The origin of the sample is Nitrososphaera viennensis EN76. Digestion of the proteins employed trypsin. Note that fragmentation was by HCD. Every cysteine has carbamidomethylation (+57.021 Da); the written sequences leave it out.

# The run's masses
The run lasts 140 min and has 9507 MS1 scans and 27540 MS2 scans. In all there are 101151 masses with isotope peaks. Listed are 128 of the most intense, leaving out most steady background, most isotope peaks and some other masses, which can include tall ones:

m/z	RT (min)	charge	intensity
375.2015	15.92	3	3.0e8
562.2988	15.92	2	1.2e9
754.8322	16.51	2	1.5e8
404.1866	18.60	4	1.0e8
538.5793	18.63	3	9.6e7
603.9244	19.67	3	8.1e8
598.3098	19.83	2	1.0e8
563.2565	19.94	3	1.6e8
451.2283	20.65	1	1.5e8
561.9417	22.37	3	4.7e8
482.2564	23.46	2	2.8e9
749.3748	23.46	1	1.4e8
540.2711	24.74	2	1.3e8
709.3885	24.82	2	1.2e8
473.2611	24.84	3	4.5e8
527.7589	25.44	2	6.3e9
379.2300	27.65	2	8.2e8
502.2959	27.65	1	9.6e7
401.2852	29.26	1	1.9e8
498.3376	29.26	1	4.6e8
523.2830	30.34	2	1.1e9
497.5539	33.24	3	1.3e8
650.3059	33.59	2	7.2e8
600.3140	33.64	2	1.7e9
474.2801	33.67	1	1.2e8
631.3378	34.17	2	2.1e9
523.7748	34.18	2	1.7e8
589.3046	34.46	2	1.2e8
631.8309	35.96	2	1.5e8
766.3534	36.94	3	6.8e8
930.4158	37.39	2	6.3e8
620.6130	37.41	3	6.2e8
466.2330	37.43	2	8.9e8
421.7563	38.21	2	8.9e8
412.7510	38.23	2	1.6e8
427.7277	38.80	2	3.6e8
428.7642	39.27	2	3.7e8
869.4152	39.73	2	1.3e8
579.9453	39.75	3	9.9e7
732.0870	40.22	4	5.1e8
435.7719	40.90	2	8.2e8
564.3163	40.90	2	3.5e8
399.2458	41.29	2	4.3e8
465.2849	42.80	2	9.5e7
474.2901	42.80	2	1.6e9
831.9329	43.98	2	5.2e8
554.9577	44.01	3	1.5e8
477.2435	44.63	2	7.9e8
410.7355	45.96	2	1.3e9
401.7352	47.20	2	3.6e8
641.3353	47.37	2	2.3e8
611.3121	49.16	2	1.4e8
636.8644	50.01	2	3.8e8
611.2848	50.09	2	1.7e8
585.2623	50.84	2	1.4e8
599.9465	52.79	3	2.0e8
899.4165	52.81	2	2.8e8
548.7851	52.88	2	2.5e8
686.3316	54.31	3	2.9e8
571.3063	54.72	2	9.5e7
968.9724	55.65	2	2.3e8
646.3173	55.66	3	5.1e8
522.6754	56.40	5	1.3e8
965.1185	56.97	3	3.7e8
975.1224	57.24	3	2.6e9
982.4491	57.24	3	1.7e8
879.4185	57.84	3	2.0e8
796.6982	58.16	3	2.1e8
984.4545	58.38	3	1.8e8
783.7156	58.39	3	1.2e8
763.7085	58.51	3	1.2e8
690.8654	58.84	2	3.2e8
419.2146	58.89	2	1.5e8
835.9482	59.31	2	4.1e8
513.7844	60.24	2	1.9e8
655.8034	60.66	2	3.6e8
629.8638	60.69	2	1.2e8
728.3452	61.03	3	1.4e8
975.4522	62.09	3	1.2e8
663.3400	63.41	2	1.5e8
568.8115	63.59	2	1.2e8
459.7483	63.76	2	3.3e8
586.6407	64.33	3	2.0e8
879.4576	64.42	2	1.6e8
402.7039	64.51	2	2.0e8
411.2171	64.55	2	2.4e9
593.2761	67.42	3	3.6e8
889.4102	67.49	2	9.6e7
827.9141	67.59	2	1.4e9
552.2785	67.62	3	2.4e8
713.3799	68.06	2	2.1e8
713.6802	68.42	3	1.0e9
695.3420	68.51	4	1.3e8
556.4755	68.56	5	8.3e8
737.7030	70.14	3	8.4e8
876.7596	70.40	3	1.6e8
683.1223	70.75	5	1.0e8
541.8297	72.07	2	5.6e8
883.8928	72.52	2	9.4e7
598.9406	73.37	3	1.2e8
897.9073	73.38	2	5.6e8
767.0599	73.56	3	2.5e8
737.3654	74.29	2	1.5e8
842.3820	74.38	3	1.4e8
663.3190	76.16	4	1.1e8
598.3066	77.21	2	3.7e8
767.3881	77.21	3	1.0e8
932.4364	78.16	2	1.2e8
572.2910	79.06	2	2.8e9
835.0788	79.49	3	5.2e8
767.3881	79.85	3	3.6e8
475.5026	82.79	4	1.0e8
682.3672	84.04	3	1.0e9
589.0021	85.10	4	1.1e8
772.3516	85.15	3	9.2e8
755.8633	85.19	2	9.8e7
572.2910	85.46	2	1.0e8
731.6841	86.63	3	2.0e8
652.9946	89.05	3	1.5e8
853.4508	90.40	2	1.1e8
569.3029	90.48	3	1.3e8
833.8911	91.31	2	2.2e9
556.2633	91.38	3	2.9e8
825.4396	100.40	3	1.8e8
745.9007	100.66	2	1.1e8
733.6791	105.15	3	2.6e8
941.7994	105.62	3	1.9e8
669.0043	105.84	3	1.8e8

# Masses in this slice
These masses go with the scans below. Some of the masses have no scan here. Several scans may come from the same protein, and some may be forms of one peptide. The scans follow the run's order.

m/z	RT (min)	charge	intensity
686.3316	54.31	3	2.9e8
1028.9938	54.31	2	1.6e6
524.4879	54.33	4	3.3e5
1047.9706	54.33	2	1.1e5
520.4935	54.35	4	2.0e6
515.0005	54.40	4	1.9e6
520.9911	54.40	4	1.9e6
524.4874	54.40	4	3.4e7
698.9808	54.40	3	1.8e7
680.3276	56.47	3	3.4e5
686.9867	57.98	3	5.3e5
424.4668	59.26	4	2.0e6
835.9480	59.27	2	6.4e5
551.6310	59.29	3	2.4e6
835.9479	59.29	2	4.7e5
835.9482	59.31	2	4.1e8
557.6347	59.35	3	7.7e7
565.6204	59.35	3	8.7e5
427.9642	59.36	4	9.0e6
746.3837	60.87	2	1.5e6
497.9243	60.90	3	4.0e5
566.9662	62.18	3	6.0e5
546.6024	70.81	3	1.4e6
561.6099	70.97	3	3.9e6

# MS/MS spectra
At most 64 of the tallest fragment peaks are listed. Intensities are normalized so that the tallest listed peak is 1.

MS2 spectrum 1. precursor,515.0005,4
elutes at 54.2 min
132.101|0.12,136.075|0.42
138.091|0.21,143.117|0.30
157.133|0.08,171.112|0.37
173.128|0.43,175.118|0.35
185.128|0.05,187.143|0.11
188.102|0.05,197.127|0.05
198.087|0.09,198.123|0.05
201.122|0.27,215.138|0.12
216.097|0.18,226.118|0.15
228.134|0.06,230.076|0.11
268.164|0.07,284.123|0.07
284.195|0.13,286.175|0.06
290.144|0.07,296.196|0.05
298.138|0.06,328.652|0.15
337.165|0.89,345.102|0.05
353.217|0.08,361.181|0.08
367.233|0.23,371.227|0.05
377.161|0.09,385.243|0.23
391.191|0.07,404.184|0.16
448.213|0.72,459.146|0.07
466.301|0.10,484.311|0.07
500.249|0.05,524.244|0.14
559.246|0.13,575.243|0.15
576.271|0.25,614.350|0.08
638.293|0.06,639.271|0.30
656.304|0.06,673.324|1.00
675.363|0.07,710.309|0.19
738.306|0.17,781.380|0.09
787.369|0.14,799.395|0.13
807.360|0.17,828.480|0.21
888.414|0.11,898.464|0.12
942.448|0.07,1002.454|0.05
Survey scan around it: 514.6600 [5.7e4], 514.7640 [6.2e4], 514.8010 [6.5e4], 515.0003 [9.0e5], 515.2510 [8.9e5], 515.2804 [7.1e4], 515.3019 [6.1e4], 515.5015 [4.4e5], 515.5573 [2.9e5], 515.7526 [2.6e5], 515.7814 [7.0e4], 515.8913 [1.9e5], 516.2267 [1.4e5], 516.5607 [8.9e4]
Peptide matches: {"VAITVNDNDLNTNPQGTDR": "99%"}
Fragment matches: a2 at 143.117 | AI-CO internal at 157.133 | b2 at 171.112 | TV-CO internal at 173.128 | y1 at 175.118 | AI internal at 185.128 | IT-CO internal at 187.143 | IT-H2O internal at 197.127 | PQ-CO internal at 198.123 | TV internal at 201.122 | IT internal at 215.138 | y4-NH3²⁺ at 216.097 | PQ internal at 226.118 | LN internal at 228.134 | ND internal at 230.076 | AIT-H2O internal at 268.164 | b3 at 284.195 | AIT internal at 286.175 | y2 at 290.144 | y6-NH3²⁺ at 328.652 | y6²⁺ at 337.165 | DND internal at 345.102 | b4-H2O at 367.233 | b4 at 385.243 | y3 at 391.191 | y4 at 448.213 | NDND internal at 459.146 | b5-H2O at 466.301 | b5 at 484.311 | y5-NH3 at 559.246 | y5 at 576.271 | y6 at 673.324 | y7 at 787.369 | y8 at 888.414 | b9 at 942.448 | y9 at 1002.454

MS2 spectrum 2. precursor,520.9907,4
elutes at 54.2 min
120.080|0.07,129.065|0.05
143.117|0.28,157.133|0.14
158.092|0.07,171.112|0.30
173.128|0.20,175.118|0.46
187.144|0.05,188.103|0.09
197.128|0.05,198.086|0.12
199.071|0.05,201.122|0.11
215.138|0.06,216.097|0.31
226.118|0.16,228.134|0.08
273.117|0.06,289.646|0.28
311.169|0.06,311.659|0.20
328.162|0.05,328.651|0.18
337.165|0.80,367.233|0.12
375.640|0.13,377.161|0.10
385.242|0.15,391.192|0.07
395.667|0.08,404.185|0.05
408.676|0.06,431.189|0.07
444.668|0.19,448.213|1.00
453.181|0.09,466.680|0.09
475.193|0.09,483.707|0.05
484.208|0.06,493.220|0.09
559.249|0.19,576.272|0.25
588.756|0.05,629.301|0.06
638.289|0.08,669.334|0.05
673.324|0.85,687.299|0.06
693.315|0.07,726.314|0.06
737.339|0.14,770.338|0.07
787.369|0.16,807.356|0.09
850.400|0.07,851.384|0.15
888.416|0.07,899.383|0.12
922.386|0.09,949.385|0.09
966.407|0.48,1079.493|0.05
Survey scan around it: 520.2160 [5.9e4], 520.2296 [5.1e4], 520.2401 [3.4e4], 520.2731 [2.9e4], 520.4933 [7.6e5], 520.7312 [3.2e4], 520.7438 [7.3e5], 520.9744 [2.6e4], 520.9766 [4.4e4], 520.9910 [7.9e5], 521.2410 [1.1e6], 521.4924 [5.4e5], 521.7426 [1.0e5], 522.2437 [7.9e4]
Relative to scan 1, this peptide measures about 23.96 Da heavier. The peaks in common include scan 1's y1, y3, y4, y5, y6, y6²⁺, y7 and y8. Shifted by that mass: that scan's b9 to 966.407.
Peptide matches: {"VAITVNDNDLNTNPQGTDR with an aluminium ion in place of three protons (+23.958 Da) (unlocalised)": "90%"}
Fragment matches: a2 at 143.117 | y1-NH3 at 158.092 | b2 at 171.112 | TV-CO internal at 173.128 | y1 at 175.118 | IT-CO internal at 187.144 | IT-H2O internal at 197.128 | TV internal at 201.122 | IT internal at 215.138 | y4-NH3²⁺ at 216.097 | PQ internal at 226.118 | LN internal at 228.134 | y2-NH3 at 273.117 | y6-H2O²⁺ at 328.162 | y6-NH3²⁺ at 328.651 | y6²⁺ at 337.165 | b4-H2O at 367.233 | b4 at 385.242 | y3 at 391.192 | y4-NH3 at 431.189 | y4 at 448.213 | y9-NH3²⁺ at 493.220 | y5-NH3 at 559.249 | y5 at 576.272 | y6 at 673.324 | b7 at 737.339 | y7-NH3 at 770.338 | y7 at 787.369 | b8 at 851.384 | y8 at 888.416 | y16²⁺ at 899.383 | b9-NH3 at 949.385 | b9 at 966.407 | b10 at 1079.493

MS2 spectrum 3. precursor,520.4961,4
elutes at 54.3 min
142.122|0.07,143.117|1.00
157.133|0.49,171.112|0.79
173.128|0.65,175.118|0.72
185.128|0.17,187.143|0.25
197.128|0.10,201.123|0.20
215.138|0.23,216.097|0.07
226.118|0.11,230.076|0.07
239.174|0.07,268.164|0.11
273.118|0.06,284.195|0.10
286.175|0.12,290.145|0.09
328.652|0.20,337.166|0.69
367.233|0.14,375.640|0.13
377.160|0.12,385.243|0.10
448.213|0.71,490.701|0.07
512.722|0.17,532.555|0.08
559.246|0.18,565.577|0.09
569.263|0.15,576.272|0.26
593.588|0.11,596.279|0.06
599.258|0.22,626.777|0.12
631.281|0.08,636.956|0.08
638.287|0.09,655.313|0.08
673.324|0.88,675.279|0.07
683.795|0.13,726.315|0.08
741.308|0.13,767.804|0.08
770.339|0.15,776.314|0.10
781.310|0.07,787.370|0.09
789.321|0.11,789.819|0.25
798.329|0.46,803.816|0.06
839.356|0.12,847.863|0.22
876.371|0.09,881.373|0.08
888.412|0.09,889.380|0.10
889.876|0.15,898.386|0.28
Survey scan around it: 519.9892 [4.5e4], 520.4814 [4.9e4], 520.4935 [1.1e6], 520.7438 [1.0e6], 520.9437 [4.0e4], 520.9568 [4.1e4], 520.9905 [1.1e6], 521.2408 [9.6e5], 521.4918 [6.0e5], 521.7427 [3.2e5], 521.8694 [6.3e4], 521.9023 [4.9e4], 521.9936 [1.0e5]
Peptide matches: unknown

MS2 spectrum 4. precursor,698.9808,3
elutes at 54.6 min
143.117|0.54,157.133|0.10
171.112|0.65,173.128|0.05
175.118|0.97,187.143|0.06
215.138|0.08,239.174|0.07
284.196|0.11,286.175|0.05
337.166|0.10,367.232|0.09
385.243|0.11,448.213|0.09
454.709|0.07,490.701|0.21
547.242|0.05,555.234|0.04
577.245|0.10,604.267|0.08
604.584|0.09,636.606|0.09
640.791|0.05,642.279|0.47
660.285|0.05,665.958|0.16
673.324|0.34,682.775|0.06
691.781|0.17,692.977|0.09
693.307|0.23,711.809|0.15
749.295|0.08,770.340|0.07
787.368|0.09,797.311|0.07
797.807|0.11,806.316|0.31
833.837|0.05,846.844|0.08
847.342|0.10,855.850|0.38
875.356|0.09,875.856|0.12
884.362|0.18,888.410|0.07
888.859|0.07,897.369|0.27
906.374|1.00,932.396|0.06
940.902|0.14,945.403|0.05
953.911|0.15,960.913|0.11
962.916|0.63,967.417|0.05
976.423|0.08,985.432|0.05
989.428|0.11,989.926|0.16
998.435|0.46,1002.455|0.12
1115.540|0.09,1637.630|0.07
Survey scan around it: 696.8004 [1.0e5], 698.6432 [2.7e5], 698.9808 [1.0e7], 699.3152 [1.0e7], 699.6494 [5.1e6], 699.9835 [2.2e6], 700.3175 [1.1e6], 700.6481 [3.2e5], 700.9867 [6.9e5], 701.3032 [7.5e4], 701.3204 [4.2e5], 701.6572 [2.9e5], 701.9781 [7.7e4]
Against scan 1, this peptide measures about 37.95 Da heavier. Shared peaks include that scan's b4, y1, y4, y6, y6²⁺, y7, y8 and y9.
Peptide matches: {"VAITVNDNDLNTNPQGTDR with a calcium ion in place of two protons (+37.947 Da); the site is not settled": "90%"}
Fragment matches: a2 at 143.117 | b2 at 171.112 | y1 at 175.118 | IT-CO internal at 187.143 | IT internal at 215.138 | b3 at 284.196 | AIT internal at 286.175 | y6²⁺ at 337.166 | b4-H2O at 367.232 | b4 at 385.243 | y4 at 448.213 | y16³⁺ at 604.584 | y17³⁺ at 642.279 | y18³⁺ at 665.958 | y6 at 673.324 | parent-H2O³⁺ at 692.977 | parent-NH3³⁺ at 693.307 | y13²⁺ at 749.295 | y7-NH3 at 770.340 | y7 at 787.368 | y14-H2O²⁺ at 797.311 | y14-NH3²⁺ at 797.807 | y14²⁺ at 806.316 | y15-H2O²⁺ at 846.844 | y15-NH3²⁺ at 847.342 | y15²⁺ at 855.850 | y8 at 888.410 | y16-H2O²⁺ at 897.369 | y16²⁺ at 906.374 | y17-H2O²⁺ at 953.911 | y17²⁺ at 962.916 | y9-NH3 at 985.432 | y18-H2O²⁺ at 989.428 | y18-NH3²⁺ at 989.926 | y18²⁺ at 998.435 | y9 at 1002.455 | y10 at 1115.540

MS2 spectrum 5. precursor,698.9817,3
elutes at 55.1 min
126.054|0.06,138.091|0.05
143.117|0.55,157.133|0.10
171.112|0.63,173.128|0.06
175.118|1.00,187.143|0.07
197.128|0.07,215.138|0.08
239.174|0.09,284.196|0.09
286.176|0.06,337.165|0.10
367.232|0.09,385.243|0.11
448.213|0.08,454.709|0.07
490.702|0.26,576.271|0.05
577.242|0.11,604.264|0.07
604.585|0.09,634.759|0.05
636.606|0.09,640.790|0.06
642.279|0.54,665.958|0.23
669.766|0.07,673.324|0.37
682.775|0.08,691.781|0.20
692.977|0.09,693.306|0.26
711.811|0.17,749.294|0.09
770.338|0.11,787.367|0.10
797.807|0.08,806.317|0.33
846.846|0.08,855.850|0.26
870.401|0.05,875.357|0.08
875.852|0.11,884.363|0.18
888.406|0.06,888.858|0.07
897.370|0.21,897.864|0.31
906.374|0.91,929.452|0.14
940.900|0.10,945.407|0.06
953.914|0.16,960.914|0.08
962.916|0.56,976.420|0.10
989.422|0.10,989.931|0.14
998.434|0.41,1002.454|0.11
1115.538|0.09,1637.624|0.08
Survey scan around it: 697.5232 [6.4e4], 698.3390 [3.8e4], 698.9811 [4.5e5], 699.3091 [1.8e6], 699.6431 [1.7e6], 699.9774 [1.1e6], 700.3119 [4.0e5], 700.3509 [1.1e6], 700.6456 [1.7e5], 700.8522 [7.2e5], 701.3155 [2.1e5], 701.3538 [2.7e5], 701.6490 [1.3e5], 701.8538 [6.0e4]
Same precursor as scan 4. A modification may sit on another residue here, which would move the fragments between the two sites. Recurring here: scan 4's y14²⁺, y15²⁺, y16²⁺, y16³⁺, y17²⁺, y17³⁺, y18²⁺ and y18³⁺.
Peptide matches: {"VAITVNDNDLNTNPQGTDR and a calcium ion in place of two protons (+37.947 Da), position not fixed by the fragments": "90%"}
Fragment matches: a2 at 143.117 | b2 at 171.112 | y1 at 175.118 | IT-CO internal at 187.143 | IT-H2O internal at 197.128 | IT internal at 215.138 | b3 at 284.196 | AIT internal at 286.176 | y6²⁺ at 337.165 | b4-H2O at 367.232 | b4 at 385.243 | y4 at 448.213 | y5 at 576.271 | y16³⁺ at 604.585 | y11²⁺ at 634.759 | y17³⁺ at 642.279 | y18³⁺ at 665.958 | y6 at 673.324 | y12-H2O²⁺ at 682.775 | y12²⁺ at 691.781 | parent-H2O³⁺ at 692.977 | parent-NH3³⁺ at 693.306 | y13²⁺ at 749.294 | y7-NH3 at 770.338 | y7 at 787.367 | y14-NH3²⁺ at 797.807 | y14²⁺ at 806.317 | y15-H2O²⁺ at 846.846 | y15²⁺ at 855.850 | y8-H2O at 870.401 | y8 at 888.406 | y16-H2O²⁺ at 897.370 | y16-NH3²⁺ at 897.864 | y16²⁺ at 906.374 | y17-H2O²⁺ at 953.914 | y17²⁺ at 962.916 | y18-H2O²⁺ at 989.422 | y18-H2O²⁺ M+1 at 989.931 | y18²⁺ at 998.434 | y9 at 1002.454 | y10 at 1115.538

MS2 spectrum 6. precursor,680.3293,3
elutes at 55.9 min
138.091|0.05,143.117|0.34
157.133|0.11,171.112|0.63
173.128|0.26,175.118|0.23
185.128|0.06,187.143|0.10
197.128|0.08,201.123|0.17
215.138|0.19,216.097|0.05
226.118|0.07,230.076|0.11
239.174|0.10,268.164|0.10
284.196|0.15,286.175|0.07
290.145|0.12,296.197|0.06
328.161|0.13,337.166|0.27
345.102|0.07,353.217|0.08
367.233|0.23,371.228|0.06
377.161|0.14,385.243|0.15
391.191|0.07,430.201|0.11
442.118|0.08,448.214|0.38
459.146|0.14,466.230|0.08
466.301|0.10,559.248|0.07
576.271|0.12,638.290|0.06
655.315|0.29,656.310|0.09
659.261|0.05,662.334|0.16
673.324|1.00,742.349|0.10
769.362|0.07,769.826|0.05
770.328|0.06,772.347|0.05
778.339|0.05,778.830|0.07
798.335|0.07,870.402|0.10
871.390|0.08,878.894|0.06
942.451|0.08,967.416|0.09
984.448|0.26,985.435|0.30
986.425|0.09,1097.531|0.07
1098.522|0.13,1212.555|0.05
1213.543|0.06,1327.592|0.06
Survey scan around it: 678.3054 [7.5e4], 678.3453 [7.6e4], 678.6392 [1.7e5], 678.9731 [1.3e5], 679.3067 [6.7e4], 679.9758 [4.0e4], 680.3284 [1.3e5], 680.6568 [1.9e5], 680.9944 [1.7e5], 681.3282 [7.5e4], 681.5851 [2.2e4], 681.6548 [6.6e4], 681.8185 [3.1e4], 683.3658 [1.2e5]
Compared with scan 1, the neutral mass is about 18.01 Da lighter. Shared peaks include scan 1's b9, y1, y2, y3, y4, y5, y6 and y6²⁺. Shifted by that mass: scan 1's y8 to 870.402, y9 to 984.448.
Peptide matches: {"VAITVNDNDLNT(-18.01)NPQGTDR": "80%"}
Fragment matches: a2 at 143.117 | AI-CO internal at 157.133 | b2 at 171.112 | TV-CO internal at 173.128 | y1 at 175.118 | AI internal at 185.128 | IT-CO internal at 187.143 | IT-H2O internal at 197.128 | TV internal at 201.123 | IT internal at 215.138 | y4-NH3²⁺ at 216.097 | PQ internal at 226.118 | ND internal at 230.076 | AIT-H2O internal at 268.164 | b3 at 284.196 | AIT internal at 286.175 | y2 at 290.145 | y6-H2O²⁺ at 328.161 | y6²⁺ at 337.166 | DND internal at 345.102 | b4-H2O at 367.233 | b4 at 385.243 | y3 at 391.191 | y4-H2O at 430.201 | y4 at 448.214 | NDND internal at 459.146 | b5-H2O at 466.301 | y5-NH3 at 559.248 | y5 at 576.271 | y6-H2O at 655.315 | y6 at 673.324 | y7-H2O at 769.362 | y14-NH3²⁺ at 769.826 | y14-NH3²⁺ M+1 at 770.328 | y14²⁺ at 778.339 | y8 at 870.402 | b9 at 942.451 | y9-NH3 at 967.416 | y9 at 984.448 | y10 at 1097.531 | y11 at 1212.555

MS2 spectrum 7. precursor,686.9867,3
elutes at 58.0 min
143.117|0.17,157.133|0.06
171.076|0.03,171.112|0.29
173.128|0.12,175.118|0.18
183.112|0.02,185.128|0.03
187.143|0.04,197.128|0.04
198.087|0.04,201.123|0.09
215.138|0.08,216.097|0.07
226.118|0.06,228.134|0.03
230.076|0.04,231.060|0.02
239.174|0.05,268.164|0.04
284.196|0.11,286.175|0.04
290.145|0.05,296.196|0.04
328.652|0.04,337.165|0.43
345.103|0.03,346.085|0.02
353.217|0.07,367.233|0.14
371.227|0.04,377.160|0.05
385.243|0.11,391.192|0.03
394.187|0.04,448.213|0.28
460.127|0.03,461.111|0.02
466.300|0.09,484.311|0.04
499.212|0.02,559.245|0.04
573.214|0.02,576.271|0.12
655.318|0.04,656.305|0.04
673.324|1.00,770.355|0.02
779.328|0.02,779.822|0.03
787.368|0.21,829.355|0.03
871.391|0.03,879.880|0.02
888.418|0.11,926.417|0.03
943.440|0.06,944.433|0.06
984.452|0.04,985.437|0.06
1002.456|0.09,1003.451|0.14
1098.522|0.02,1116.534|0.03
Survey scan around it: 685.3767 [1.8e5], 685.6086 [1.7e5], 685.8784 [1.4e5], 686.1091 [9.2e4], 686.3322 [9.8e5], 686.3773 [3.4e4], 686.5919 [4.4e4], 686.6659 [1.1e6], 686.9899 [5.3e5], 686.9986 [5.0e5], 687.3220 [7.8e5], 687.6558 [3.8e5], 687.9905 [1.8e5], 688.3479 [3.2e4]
Peptide matches: {"VAITVN(+0.98)DN(+0.98)DLNTNPQGTDR": "40%", "VAITVN(+0.98)DNDLN(+0.98)TNPQGTDR": "30%", "VAITVNDN(+0.98)DLN(+0.98)TNPQGTDR": "25%"}
Fragment matches for the leading candidate: a2 at 143.117 | AI-CO internal at 157.133 | b2 at 171.112 | TV-CO internal at 173.128 | y1 at 175.118 | TV-H2O internal at 183.112 | AI internal at 185.128 | IT-CO internal at 187.143 | IT-H2O internal at 197.128 | TV internal at 201.123 | IT internal at 215.138 | y4-NH3²⁺ at 216.097 | PQ internal at 226.118 | LN internal at 228.134 | N(+0.98)D internal at 231.060 | AIT-H2O internal at 268.164 | b3 at 284.196 | AIT internal at 286.175 | y2 at 290.145 | y6-NH3²⁺ at 328.652 | y6²⁺ at 337.165 | N(+0.98)DN(+0.98) internal at 346.085 | b4-H2O at 367.233 | b4 at 385.243 | y3 at 391.192 | y7²⁺ at 394.187 | y4 at 448.213 | N(+0.98)DN(+0.98)D internal at 461.111 | b5-H2O at 466.300 | b5 at 484.311 | PQGTD internal at 499.212 | y5-NH3 at 559.245 | y5 at 576.271 | y6-H2O at 655.318 | y6 at 673.324 | y14-H2O²⁺ at 779.328 | y7 at 787.368 | y15-NH3²⁺ at 829.355 | y8-NH3 at 871.391 | y8 at 888.418 | y9-H2O at 984.452 | y9-NH3 at 985.437 | y9 at 1002.456 | y10-NH3 at 1098.522

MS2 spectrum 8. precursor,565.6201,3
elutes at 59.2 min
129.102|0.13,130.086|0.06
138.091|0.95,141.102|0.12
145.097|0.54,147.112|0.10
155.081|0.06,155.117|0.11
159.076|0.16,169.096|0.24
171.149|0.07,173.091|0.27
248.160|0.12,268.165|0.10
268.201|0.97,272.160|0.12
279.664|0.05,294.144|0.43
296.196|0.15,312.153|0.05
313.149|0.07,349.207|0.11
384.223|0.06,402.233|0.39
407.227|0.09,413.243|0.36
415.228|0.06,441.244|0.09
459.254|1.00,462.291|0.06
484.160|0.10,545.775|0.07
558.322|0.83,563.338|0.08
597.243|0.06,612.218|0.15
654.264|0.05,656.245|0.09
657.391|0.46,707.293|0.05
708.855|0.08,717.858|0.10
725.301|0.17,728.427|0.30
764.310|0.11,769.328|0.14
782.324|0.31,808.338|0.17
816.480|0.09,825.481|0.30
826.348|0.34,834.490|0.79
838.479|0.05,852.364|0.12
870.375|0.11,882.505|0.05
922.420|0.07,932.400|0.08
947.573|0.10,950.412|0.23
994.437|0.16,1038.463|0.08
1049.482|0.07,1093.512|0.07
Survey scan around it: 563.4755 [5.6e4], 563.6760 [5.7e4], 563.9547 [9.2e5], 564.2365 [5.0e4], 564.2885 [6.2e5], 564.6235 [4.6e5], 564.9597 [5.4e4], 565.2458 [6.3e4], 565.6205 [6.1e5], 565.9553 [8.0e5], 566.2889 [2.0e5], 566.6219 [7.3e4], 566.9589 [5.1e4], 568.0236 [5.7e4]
Peptide matches: {"TASGSIDITPAVVGPGTK with an aluminium ion in place of three protons (+23.958 Da) (unlocalised)": "90%"}
Fragment matches: y1-H2O at 129.102 | y1-NH3 at 130.086 | PA-CO internal at 141.102 | a2 at 145.097 | y1 at 147.112 | b2-H2O at 155.081 | AS internal at 159.076 | PA internal at 169.096 | b2 at 173.091 | y2 at 248.160 | PAV internal at 268.165 | y6²⁺ at 279.664 | GPGT internal at 313.149 | y4-H2O at 384.223 | y4 at 402.233 | y9²⁺ at 413.243 | y5-H2O at 441.244 | y5 at 459.254 | y6 at 558.322 | b7 at 656.245 | y7 at 657.391 | y8 at 728.427 | b8 at 769.328 | y9 at 825.481 | b9-H2O at 852.364 | b9 at 870.375 | b11 at 1038.463

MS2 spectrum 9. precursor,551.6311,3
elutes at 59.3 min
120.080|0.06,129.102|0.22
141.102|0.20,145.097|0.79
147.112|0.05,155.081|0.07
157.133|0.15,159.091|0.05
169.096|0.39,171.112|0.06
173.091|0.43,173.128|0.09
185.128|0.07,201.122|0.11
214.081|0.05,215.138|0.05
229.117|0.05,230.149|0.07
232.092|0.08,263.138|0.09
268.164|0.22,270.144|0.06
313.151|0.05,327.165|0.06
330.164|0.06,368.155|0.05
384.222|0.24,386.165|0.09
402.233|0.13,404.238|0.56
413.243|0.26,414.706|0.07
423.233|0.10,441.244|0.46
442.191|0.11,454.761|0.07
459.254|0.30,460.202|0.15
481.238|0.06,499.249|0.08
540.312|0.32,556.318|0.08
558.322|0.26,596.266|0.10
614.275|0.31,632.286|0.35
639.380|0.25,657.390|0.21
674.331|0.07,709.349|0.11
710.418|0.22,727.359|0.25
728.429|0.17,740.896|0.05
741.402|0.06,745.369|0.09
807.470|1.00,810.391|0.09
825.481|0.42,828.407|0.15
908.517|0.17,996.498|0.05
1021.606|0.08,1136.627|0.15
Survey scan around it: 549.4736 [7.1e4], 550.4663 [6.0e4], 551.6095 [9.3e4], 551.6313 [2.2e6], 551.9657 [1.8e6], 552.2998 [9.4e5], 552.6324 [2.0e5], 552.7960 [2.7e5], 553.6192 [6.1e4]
Peptide matches: {"TASGSIDIT(-18.01)PAVVGPGTK": "45%", "TASGS(-18.01)IDITPAVVGPGTK": "15%", "TAS(-18.01)GSIDITPAVVGPGTK": "15%", "TASGSIDITPAVVGPGT(-18.01)K": "10%"}
Fragment matches for the leading candidate: y1-H2O at 129.102 | PA-CO internal at 141.102 | a2 at 145.097 | y1 at 147.112 | b2-H2O at 155.081 | PA internal at 169.096 | AV internal at 171.112 | b2 at 173.091 | SI-CO internal at 173.128 | SI internal at 201.122 | SGS-H2O internal at 214.081 | ID internal at 229.117 | y2-H2O at 230.149 | SGS internal at 232.092 | PAV internal at 268.164 | GPGT internal at 313.151 | y4-H2O at 384.222 | b5-H2O at 386.165 | y4 at 402.233 | y9-H2O²⁺ at 404.238 | y9²⁺ at 413.243 | y5-H2O at 441.244 | y10²⁺ at 454.761 | y5 at 459.254 | b6-H2O at 499.249 | y6-H2O at 540.312 | y6 at 558.322 | b7-H2O at 614.275 | b7 at 632.286 | y7-H2O at 639.380 | y7 at 657.390 | y8-H2O at 710.418 | b8-H2O at 727.359 | y8 at 728.429 | y16²⁺ at 740.896 | y16²⁺ M+1 at 741.402 | b8 at 745.369 | y9-H2O at 807.470 | b9-H2O at 810.391 | y9 at 825.481 | b9 at 828.407 | y10 at 908.517 | b11 at 996.498 | y11 at 1021.606 | y12 at 1136.627

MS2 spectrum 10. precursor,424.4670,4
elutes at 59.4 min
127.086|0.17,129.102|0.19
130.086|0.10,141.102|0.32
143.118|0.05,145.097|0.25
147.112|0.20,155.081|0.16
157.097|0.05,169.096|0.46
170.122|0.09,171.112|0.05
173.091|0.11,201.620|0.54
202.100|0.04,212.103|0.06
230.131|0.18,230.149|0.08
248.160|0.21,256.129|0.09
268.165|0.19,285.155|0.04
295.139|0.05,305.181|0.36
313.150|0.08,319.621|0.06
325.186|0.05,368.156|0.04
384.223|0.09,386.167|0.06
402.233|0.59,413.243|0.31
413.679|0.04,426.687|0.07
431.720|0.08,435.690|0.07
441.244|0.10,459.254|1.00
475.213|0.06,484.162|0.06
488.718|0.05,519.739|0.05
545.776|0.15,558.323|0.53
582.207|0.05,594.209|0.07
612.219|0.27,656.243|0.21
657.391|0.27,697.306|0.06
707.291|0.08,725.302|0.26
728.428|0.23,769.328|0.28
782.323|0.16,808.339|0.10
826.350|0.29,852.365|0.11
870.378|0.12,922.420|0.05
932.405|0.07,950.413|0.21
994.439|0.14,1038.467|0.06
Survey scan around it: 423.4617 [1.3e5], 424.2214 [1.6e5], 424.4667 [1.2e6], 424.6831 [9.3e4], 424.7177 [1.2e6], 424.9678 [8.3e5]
Same neutral mass as scan 8, at another charge and at about the same time. Shared peaks include scan 8's y1, y2, y4, y5, y6, y7, y8 and y9²⁺.
Peptide matches: {"TASGSIDITPAVVGPGTK and an aluminium ion in place of three protons (+23.958 Da), position not fixed by the fragments": "90%"}
Fragment matches: y1-H2O at 129.102 | y1-NH3 at 130.086 | PA-CO internal at 141.102 | AV-CO internal at 143.118 | a2 at 145.097 | y1 at 147.112 | b2-H2O at 155.081 | VG internal at 157.097 | PA internal at 169.096 | AV internal at 171.112 | b2 at 173.091 | y4²⁺ at 201.620 | GPG internal at 212.103 | y5²⁺ at 230.131 | y2-H2O at 230.149 | y2 at 248.160 | PGT internal at 256.129 | PAV internal at 268.165 | y3 at 305.181 | GPGT internal at 313.150 | y4-H2O at 384.223 | b5-H2O at 386.167 | y4 at 402.233 | y9²⁺ at 413.243 | y5-H2O at 441.244 | y5 at 459.254 | y6 at 558.323 | b7 at 656.243 | y7 at 657.391 | y8 at 728.428 | b8 at 769.328 | b9-H2O at 852.365 | b9 at 870.378 | b11 at 1038.467

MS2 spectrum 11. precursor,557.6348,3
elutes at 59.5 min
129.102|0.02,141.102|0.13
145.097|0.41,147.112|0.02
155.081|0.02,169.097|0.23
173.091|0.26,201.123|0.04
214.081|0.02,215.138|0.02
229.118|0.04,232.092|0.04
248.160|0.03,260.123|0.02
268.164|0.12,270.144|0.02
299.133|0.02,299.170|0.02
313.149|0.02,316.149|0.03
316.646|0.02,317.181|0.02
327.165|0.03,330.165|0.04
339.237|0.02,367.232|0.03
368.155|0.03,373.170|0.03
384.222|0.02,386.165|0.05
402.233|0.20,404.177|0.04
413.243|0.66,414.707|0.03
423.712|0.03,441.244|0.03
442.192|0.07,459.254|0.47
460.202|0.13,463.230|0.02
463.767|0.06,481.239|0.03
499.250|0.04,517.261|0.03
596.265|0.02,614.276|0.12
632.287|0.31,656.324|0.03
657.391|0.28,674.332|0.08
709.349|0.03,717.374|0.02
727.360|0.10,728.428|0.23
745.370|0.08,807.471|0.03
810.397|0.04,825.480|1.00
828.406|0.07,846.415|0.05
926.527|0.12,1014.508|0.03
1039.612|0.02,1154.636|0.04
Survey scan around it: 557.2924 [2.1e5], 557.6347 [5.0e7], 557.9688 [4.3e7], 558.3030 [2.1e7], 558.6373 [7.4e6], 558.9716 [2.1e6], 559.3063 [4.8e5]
Relative to scan 8, this peptide measures about 23.96 Da lighter. The peaks in common include scan 8's y1, y2, y4, y5, y7, y8, y9 and y9²⁺. Shifted by that mass: scan 8's b7 to 632.287, b8 to 745.370, b9 to 846.415, b11 to 1014.508.
Peptide matches: {"TASGSIDITPAVVGPGTK": "99%"}
Fragment matches: y1-H2O at 129.102 | PA-CO internal at 141.102 | a2 at 145.097 | y1 at 147.112 | b2-H2O at 155.081 | PA internal at 169.097 | b2 at 173.091 | SI internal at 201.123 | SGS-H2O internal at 214.081 | IT internal at 215.138 | ID internal at 229.118 | SGS internal at 232.092 | y2 at 248.160 | b3 at 260.123 | PAV internal at 268.164 | TPA internal at 270.144 | b4-H2O at 299.133 | GPGT internal at 313.149 | SID internal at 316.149 | DIT internal at 330.165 | PAVV internal at 367.232 | GSID internal at 373.170 | y4-H2O at 384.222 | b5-H2O at 386.165 | y4 at 402.233 | b5 at 404.177 | y9²⁺ at 413.243 | y5-H2O at 441.244 | y5 at 459.254 | y10²⁺ at 463.767 | b6-H2O at 499.250 | b6 at 517.261 | b7-H2O at 614.276 | b7 at 632.287 | y7 at 657.391 | a8 at 717.374 | b8-H2O at 727.360 | y8 at 728.428 | b8 at 745.370 | y9-H2O at 807.471 | y9 at 825.480 | b9-H2O at 828.406 | b9 at 846.415 | y10 at 926.527 | b11 at 1014.508 | y11 at 1039.612 | y12 at 1154.636

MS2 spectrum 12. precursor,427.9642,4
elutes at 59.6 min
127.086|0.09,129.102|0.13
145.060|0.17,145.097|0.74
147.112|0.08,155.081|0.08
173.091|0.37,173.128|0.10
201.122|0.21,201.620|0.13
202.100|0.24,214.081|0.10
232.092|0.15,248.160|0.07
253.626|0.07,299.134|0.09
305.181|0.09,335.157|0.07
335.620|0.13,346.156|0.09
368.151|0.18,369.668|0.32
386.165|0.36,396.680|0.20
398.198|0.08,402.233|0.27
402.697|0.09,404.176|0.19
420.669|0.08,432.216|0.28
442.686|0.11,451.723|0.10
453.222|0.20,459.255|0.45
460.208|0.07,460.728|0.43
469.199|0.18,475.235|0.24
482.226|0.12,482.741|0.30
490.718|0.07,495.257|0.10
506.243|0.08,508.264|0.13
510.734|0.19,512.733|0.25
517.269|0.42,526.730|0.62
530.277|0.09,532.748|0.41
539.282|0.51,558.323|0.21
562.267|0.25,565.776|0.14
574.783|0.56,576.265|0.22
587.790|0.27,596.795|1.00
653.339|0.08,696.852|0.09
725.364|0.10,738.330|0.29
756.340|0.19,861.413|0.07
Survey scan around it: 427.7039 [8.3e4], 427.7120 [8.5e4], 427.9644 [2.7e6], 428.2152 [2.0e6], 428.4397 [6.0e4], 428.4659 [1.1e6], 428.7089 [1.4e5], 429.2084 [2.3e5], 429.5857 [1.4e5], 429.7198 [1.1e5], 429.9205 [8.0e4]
Peptide matches: unassigned

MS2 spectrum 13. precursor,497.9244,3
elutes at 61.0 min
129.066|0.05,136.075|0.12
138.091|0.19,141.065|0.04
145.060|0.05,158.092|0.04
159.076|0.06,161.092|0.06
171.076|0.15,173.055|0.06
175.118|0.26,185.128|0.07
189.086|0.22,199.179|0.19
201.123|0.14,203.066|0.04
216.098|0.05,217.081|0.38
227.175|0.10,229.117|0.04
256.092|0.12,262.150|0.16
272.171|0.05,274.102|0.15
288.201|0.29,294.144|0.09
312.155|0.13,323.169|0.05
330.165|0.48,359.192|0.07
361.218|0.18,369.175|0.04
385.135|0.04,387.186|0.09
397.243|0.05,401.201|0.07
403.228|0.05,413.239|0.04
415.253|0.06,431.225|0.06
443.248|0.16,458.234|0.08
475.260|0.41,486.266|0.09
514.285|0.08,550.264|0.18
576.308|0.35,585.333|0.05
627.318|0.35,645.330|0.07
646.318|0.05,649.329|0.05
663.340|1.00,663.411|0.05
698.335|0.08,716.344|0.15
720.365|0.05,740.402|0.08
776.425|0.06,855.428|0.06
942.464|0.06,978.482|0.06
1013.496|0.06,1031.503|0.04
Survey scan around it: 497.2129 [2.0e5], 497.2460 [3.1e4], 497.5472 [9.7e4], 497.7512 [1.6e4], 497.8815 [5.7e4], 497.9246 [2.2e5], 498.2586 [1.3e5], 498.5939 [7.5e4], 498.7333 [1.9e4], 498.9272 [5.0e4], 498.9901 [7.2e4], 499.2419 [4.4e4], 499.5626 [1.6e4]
Peptide matches: {"TDLIASDISTNVSR": "99%"}
Fragment matches: AS-H2O internal at 141.065 | y1-NH3 at 158.092 | AS internal at 159.076 | y1 at 175.118 | IA internal at 185.128 | a2 at 189.086 | LI-CO internal at 199.179 | IS internal at 201.123 | SD internal at 203.066 | TN internal at 216.098 | b2 at 217.081 | LI internal at 227.175 | DL internal at 229.117 | ASD-H2O internal at 256.092 | y2 at 262.150 | ASD internal at 274.102 | b3-H2O at 312.155 | y6-H2O²⁺ at 323.169 | b3 at 330.165 | y3 at 361.218 | IASD internal at 387.186 | DLIA internal at 413.239 | a4 at 415.253 | b4 at 443.248 | y4-NH3 at 458.234 | y4 at 475.260 | b5 at 514.285 | y5 at 576.308 | y6-H2O at 645.330 | y6-NH3 at 646.318 | y6 at 663.340 | b7-H2O at 698.335 | b7 at 716.344 | y7 at 776.425 | y9 at 978.482 | y10-H2O at 1031.503

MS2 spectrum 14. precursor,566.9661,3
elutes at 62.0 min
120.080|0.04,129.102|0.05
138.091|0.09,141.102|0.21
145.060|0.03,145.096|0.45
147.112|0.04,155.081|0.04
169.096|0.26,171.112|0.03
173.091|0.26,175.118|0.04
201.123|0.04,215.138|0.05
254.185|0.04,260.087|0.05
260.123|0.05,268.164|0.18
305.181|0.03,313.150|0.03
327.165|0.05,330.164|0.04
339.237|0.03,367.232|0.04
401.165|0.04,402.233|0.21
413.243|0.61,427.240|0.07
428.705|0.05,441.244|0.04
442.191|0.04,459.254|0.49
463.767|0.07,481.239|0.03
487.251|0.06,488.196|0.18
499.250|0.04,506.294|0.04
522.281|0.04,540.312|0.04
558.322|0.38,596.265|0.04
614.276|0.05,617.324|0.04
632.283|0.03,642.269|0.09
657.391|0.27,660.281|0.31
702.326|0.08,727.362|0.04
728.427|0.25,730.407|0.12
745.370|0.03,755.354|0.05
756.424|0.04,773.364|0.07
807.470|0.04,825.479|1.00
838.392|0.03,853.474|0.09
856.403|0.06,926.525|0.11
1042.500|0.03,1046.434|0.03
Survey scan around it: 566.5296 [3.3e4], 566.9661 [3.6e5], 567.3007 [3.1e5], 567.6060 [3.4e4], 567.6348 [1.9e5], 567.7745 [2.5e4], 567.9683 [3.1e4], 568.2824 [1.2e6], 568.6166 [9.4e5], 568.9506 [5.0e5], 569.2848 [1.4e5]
Relative to scan 11, this peptide measures about 27.99 Da heavier. Recurring here: scan 11's y4, y5, y7, y8, y9, y9²⁺, y10 and y10²⁺. Shifted by that mass: scan 11's b7 to 660.281, b8 to 773.364, b11 to 1042.500.
Peptide matches: {"TASGS(+27.99)IDITPAVVGPGTK": "60%", "TAS(+27.99)GSIDITPAVVGPGTK": "5%"}
Fragment matches for the leading candidate: y1-H2O at 129.102 | PA-CO internal at 141.102 | SG internal at 145.060 | a2 at 145.096 | y1 at 147.112 | b2-H2O at 155.081 | PA internal at 169.096 | AV internal at 171.112 | b2 at 173.091 | IT internal at 215.138 | SGS(+27.99) internal at 260.087 | b3 at 260.123 | PAV internal at 268.164 | y3 at 305.181 | GPGT internal at 313.150 | DIT internal at 330.164 | PAVV internal at 367.232 | GS(+27.99)ID internal at 401.165 | y4 at 402.233 | y9²⁺ at 413.243 | y5-H2O at 441.244 | y5 at 459.254 | y10²⁺ at 463.767 | y6-H2O at 540.312 | y6 at 558.322 | a7 at 632.283 | b7-H2O at 642.269 | y7 at 657.391 | b7 at 660.281 | y8 at 728.427 | a8 at 745.370 | b8-H2O at 755.354 | b8 at 773.364 | y9-H2O at 807.470 | y9 at 825.479 | b9-H2O at 856.403 | y10 at 926.525 | b11 at 1042.500

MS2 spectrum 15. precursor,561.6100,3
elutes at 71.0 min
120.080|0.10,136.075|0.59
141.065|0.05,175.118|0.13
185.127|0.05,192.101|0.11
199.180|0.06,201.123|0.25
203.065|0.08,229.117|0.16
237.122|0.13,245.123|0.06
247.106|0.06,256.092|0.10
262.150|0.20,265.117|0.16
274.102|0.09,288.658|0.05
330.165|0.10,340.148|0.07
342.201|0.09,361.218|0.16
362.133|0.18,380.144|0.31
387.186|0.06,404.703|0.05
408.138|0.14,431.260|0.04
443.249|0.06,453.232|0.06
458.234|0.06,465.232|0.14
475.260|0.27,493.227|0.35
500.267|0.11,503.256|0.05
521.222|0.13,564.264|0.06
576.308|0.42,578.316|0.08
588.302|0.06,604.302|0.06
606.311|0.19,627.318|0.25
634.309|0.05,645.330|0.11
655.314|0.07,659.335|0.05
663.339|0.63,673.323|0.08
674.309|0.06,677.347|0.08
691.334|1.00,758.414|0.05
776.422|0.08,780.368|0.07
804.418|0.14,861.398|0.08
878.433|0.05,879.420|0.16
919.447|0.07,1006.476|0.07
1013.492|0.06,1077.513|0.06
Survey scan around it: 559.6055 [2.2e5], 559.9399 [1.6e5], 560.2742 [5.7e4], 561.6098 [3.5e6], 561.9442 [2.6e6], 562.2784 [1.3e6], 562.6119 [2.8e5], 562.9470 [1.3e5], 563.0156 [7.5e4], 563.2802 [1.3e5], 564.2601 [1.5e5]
Relative to scan 13, the neutral mass is about 191.06 Da heavier. Recurring here: that scan's y1, y2, y3, y4 and y5.
Peptide matches: {"YTDLIASDIS(+27.99)TNVSR": "80%", "YTDLIASDIST(+27.99)NVSR": "5%"}
Fragment matches for the leading candidate: imm Y at 136.075 | y1 at 175.118 | IA internal at 185.127 | DL-CO internal at 201.123 | SD internal at 203.065 | DL internal at 229.117 | a2 at 237.122 | y2-NH3 at 245.123 | b2-H2O at 247.106 | ASD-H2O internal at 256.092 | y2 at 262.150 | b2 at 265.117 | ASD internal at 274.102 | y5²⁺ at 288.658 | TDL internal at 330.165 | DLI internal at 342.201 | y3 at 361.218 | b3-H2O at 362.133 | b3 at 380.144 | IASD internal at 387.186 | TDLI internal at 443.249 | y4-NH3 at 458.234 | a4 at 465.232 | y4 at 475.260 | b4 at 493.227 | y5 at 576.308 | a5 at 578.316 | b5-H2O at 588.302 | b5 at 606.311 | b6-H2O at 659.335 | y6-H2O at 673.323 | y6-NH3 at 674.309 | b6 at 677.347 | y6 at 691.334 | y7 at 804.418 | b8-H2O at 861.398 | y8 at 919.447 | y9 at 1006.476 | y10 at 1077.513

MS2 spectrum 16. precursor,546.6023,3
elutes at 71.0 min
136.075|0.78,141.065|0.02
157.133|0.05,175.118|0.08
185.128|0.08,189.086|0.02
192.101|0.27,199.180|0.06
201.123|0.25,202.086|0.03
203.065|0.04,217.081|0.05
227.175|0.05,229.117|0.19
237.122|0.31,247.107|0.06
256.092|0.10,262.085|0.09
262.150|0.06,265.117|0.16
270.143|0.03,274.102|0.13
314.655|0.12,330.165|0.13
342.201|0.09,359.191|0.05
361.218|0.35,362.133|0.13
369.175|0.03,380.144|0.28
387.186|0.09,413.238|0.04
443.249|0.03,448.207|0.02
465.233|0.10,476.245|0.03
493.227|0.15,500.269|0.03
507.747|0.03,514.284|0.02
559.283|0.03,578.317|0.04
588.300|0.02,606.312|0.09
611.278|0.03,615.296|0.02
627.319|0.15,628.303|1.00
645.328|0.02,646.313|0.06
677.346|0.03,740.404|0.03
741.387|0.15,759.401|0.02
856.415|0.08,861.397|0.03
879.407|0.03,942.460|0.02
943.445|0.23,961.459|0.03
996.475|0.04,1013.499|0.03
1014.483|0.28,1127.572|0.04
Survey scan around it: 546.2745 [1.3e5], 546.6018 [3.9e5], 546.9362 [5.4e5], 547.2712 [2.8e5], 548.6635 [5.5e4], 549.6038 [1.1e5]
Against scan 13, this peptide measures about 146.03 Da heavier. Shared peaks include scan 13's y1, y2 and y3.
Peptide matches: {"YTDLIASDISTN(-17.03)VSR": "70%"}
Fragment matches: imm Y at 136.075 | IA-CO internal at 157.133 | y1 at 175.118 | IA internal at 185.128 | ST internal at 189.086 | LI-CO internal at 199.180 | IS internal at 201.123 | SD internal at 203.065 | TD internal at 217.081 | LI internal at 227.175 | DL internal at 229.117 | a2 at 237.122 | b2-H2O at 247.107 | ASD-H2O internal at 256.092 | y2 at 262.150 | b2 at 265.117 | ASD internal at 274.102 | y6-H2O²⁺ at 314.655 | TDL internal at 330.165 | DLI internal at 342.201 | y3 at 361.218 | b3-H2O at 362.133 | b3 at 380.144 | IASD internal at 387.186 | DLIA internal at 413.238 | TDLI internal at 443.249 | a4 at 465.233 | b4 at 493.227 | y10-H2O²⁺ at 507.747 | y5 at 559.283 | a5 at 578.317 | b5-H2O at 588.300 | b5 at 606.312 | y6-H2O at 628.303 | y6 at 646.313 | b6 at 677.346 | y7-H2O at 741.387 | y7 at 759.401 | y8-H2O at 856.415 | b8-H2O at 861.397 | b8 at 879.407 | y9-H2O at 943.445 | y9 at 961.459 | y10-H2O at 1014.483 | y11-H2O at 1127.572

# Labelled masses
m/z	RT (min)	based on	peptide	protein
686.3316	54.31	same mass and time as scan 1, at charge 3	VAITVNDNDLNTNPQGTDR	Uncharacterized protein (A0A060HS03)
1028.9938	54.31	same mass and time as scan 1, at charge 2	VAITVNDNDLNTNPQGTDR	Uncharacterized protein (A0A060HS03)
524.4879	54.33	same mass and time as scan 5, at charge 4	VAITVNDNDLNTNPQGTDR + a calcium ion in place of two protons (+37.947 Da) (site open)	Uncharacterized protein (A0A060HS03)
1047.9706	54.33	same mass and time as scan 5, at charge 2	VAITVNDNDLNTNPQGTDR with a calcium ion in place of two protons (+37.947 Da) (unlocalised)	Uncharacterized protein (A0A060HS03)
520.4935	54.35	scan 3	unlabelled	-
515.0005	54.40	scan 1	VAITVNDNDLNTNPQGTDR	Uncharacterized protein (A0A060HS03)
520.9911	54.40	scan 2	VAITVNDNDLNTNPQGTDR + an aluminium ion in place of three protons (+23.958 Da) (site open)	Uncharacterized protein (A0A060HS03)
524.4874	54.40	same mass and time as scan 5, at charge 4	VAITVNDNDLNTNPQGTDR plus a calcium ion in place of two protons (+37.947 Da), site not determined	Uncharacterized protein (A0A060HS03)
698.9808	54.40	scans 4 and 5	VAITVNDNDLNTNPQGTDR with a calcium ion in place of two protons (+37.947 Da) (unlocalised)	Uncharacterized protein (A0A060HS03)
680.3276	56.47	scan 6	VAITVNDNDLNT(-18.01)NPQGTDR (uncertain)	Uncharacterized protein (A0A060HS03), if the peptide is right
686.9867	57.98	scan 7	VAITVN(+0.98)DN(+0.98)DLNTNPQGTDR (site uncertain)	Uncharacterized protein (A0A060HS03)
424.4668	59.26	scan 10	TASGSIDITPAVVGPGTK, carrying an aluminium ion in place of three protons (+23.958 Da) at an undetermined site	Uncharacterized protein (A0A060HS03)
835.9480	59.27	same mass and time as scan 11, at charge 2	TASGSIDITPAVVGPGTK	Uncharacterized protein (A0A060HS03)
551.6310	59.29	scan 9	TASGSIDIT(-18.01)PAVVGPGTK (site uncertain)	Uncharacterized protein (A0A060HS03)
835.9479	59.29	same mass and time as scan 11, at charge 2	TASGSIDITPAVVGPGTK	Uncharacterized protein (A0A060HS03)
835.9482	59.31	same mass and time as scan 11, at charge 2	TASGSIDITPAVVGPGTK	Uncharacterized protein (A0A060HS03)
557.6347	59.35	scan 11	TASGSIDITPAVVGPGTK	Uncharacterized protein (A0A060HS03)
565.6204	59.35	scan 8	TASGSIDITPAVVGPGTK with an aluminium ion in place of three protons (+23.958 Da) (unlocalised)	Uncharacterized protein (A0A060HS03)
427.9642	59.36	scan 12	unlabelled	-
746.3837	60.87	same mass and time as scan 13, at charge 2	TDLIASDISTNVSR	Uncharacterized protein (A0A060HS03)
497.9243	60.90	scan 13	TDLIASDISTNVSR	Uncharacterized protein (A0A060HS03)
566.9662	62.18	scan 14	TASGS(+27.99)IDITPAVVGPGTK (uncertain)	Uncharacterized protein (A0A060HS03), if the peptide is right
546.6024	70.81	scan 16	YTDLIASDISTN(-17.03)VSR (uncertain)	Uncharacterized protein (A0A060HS03), if the peptide is right
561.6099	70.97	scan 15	YTDLIASDIS(+27.99)TNVSR (site uncertain)	Uncharacterized protein (A0A060HS03)

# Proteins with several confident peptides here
- Scans 1, 2, 4, 5, 7, 8, 9, 10, 11, 13 and 15: 4 peptides of Uncharacterized protein (NVIE_016740, A0A060HS03). These scans cover residues 809-823 and 831-867 of its 1202 residues. Scans 6, 14 and 16 may belong here too.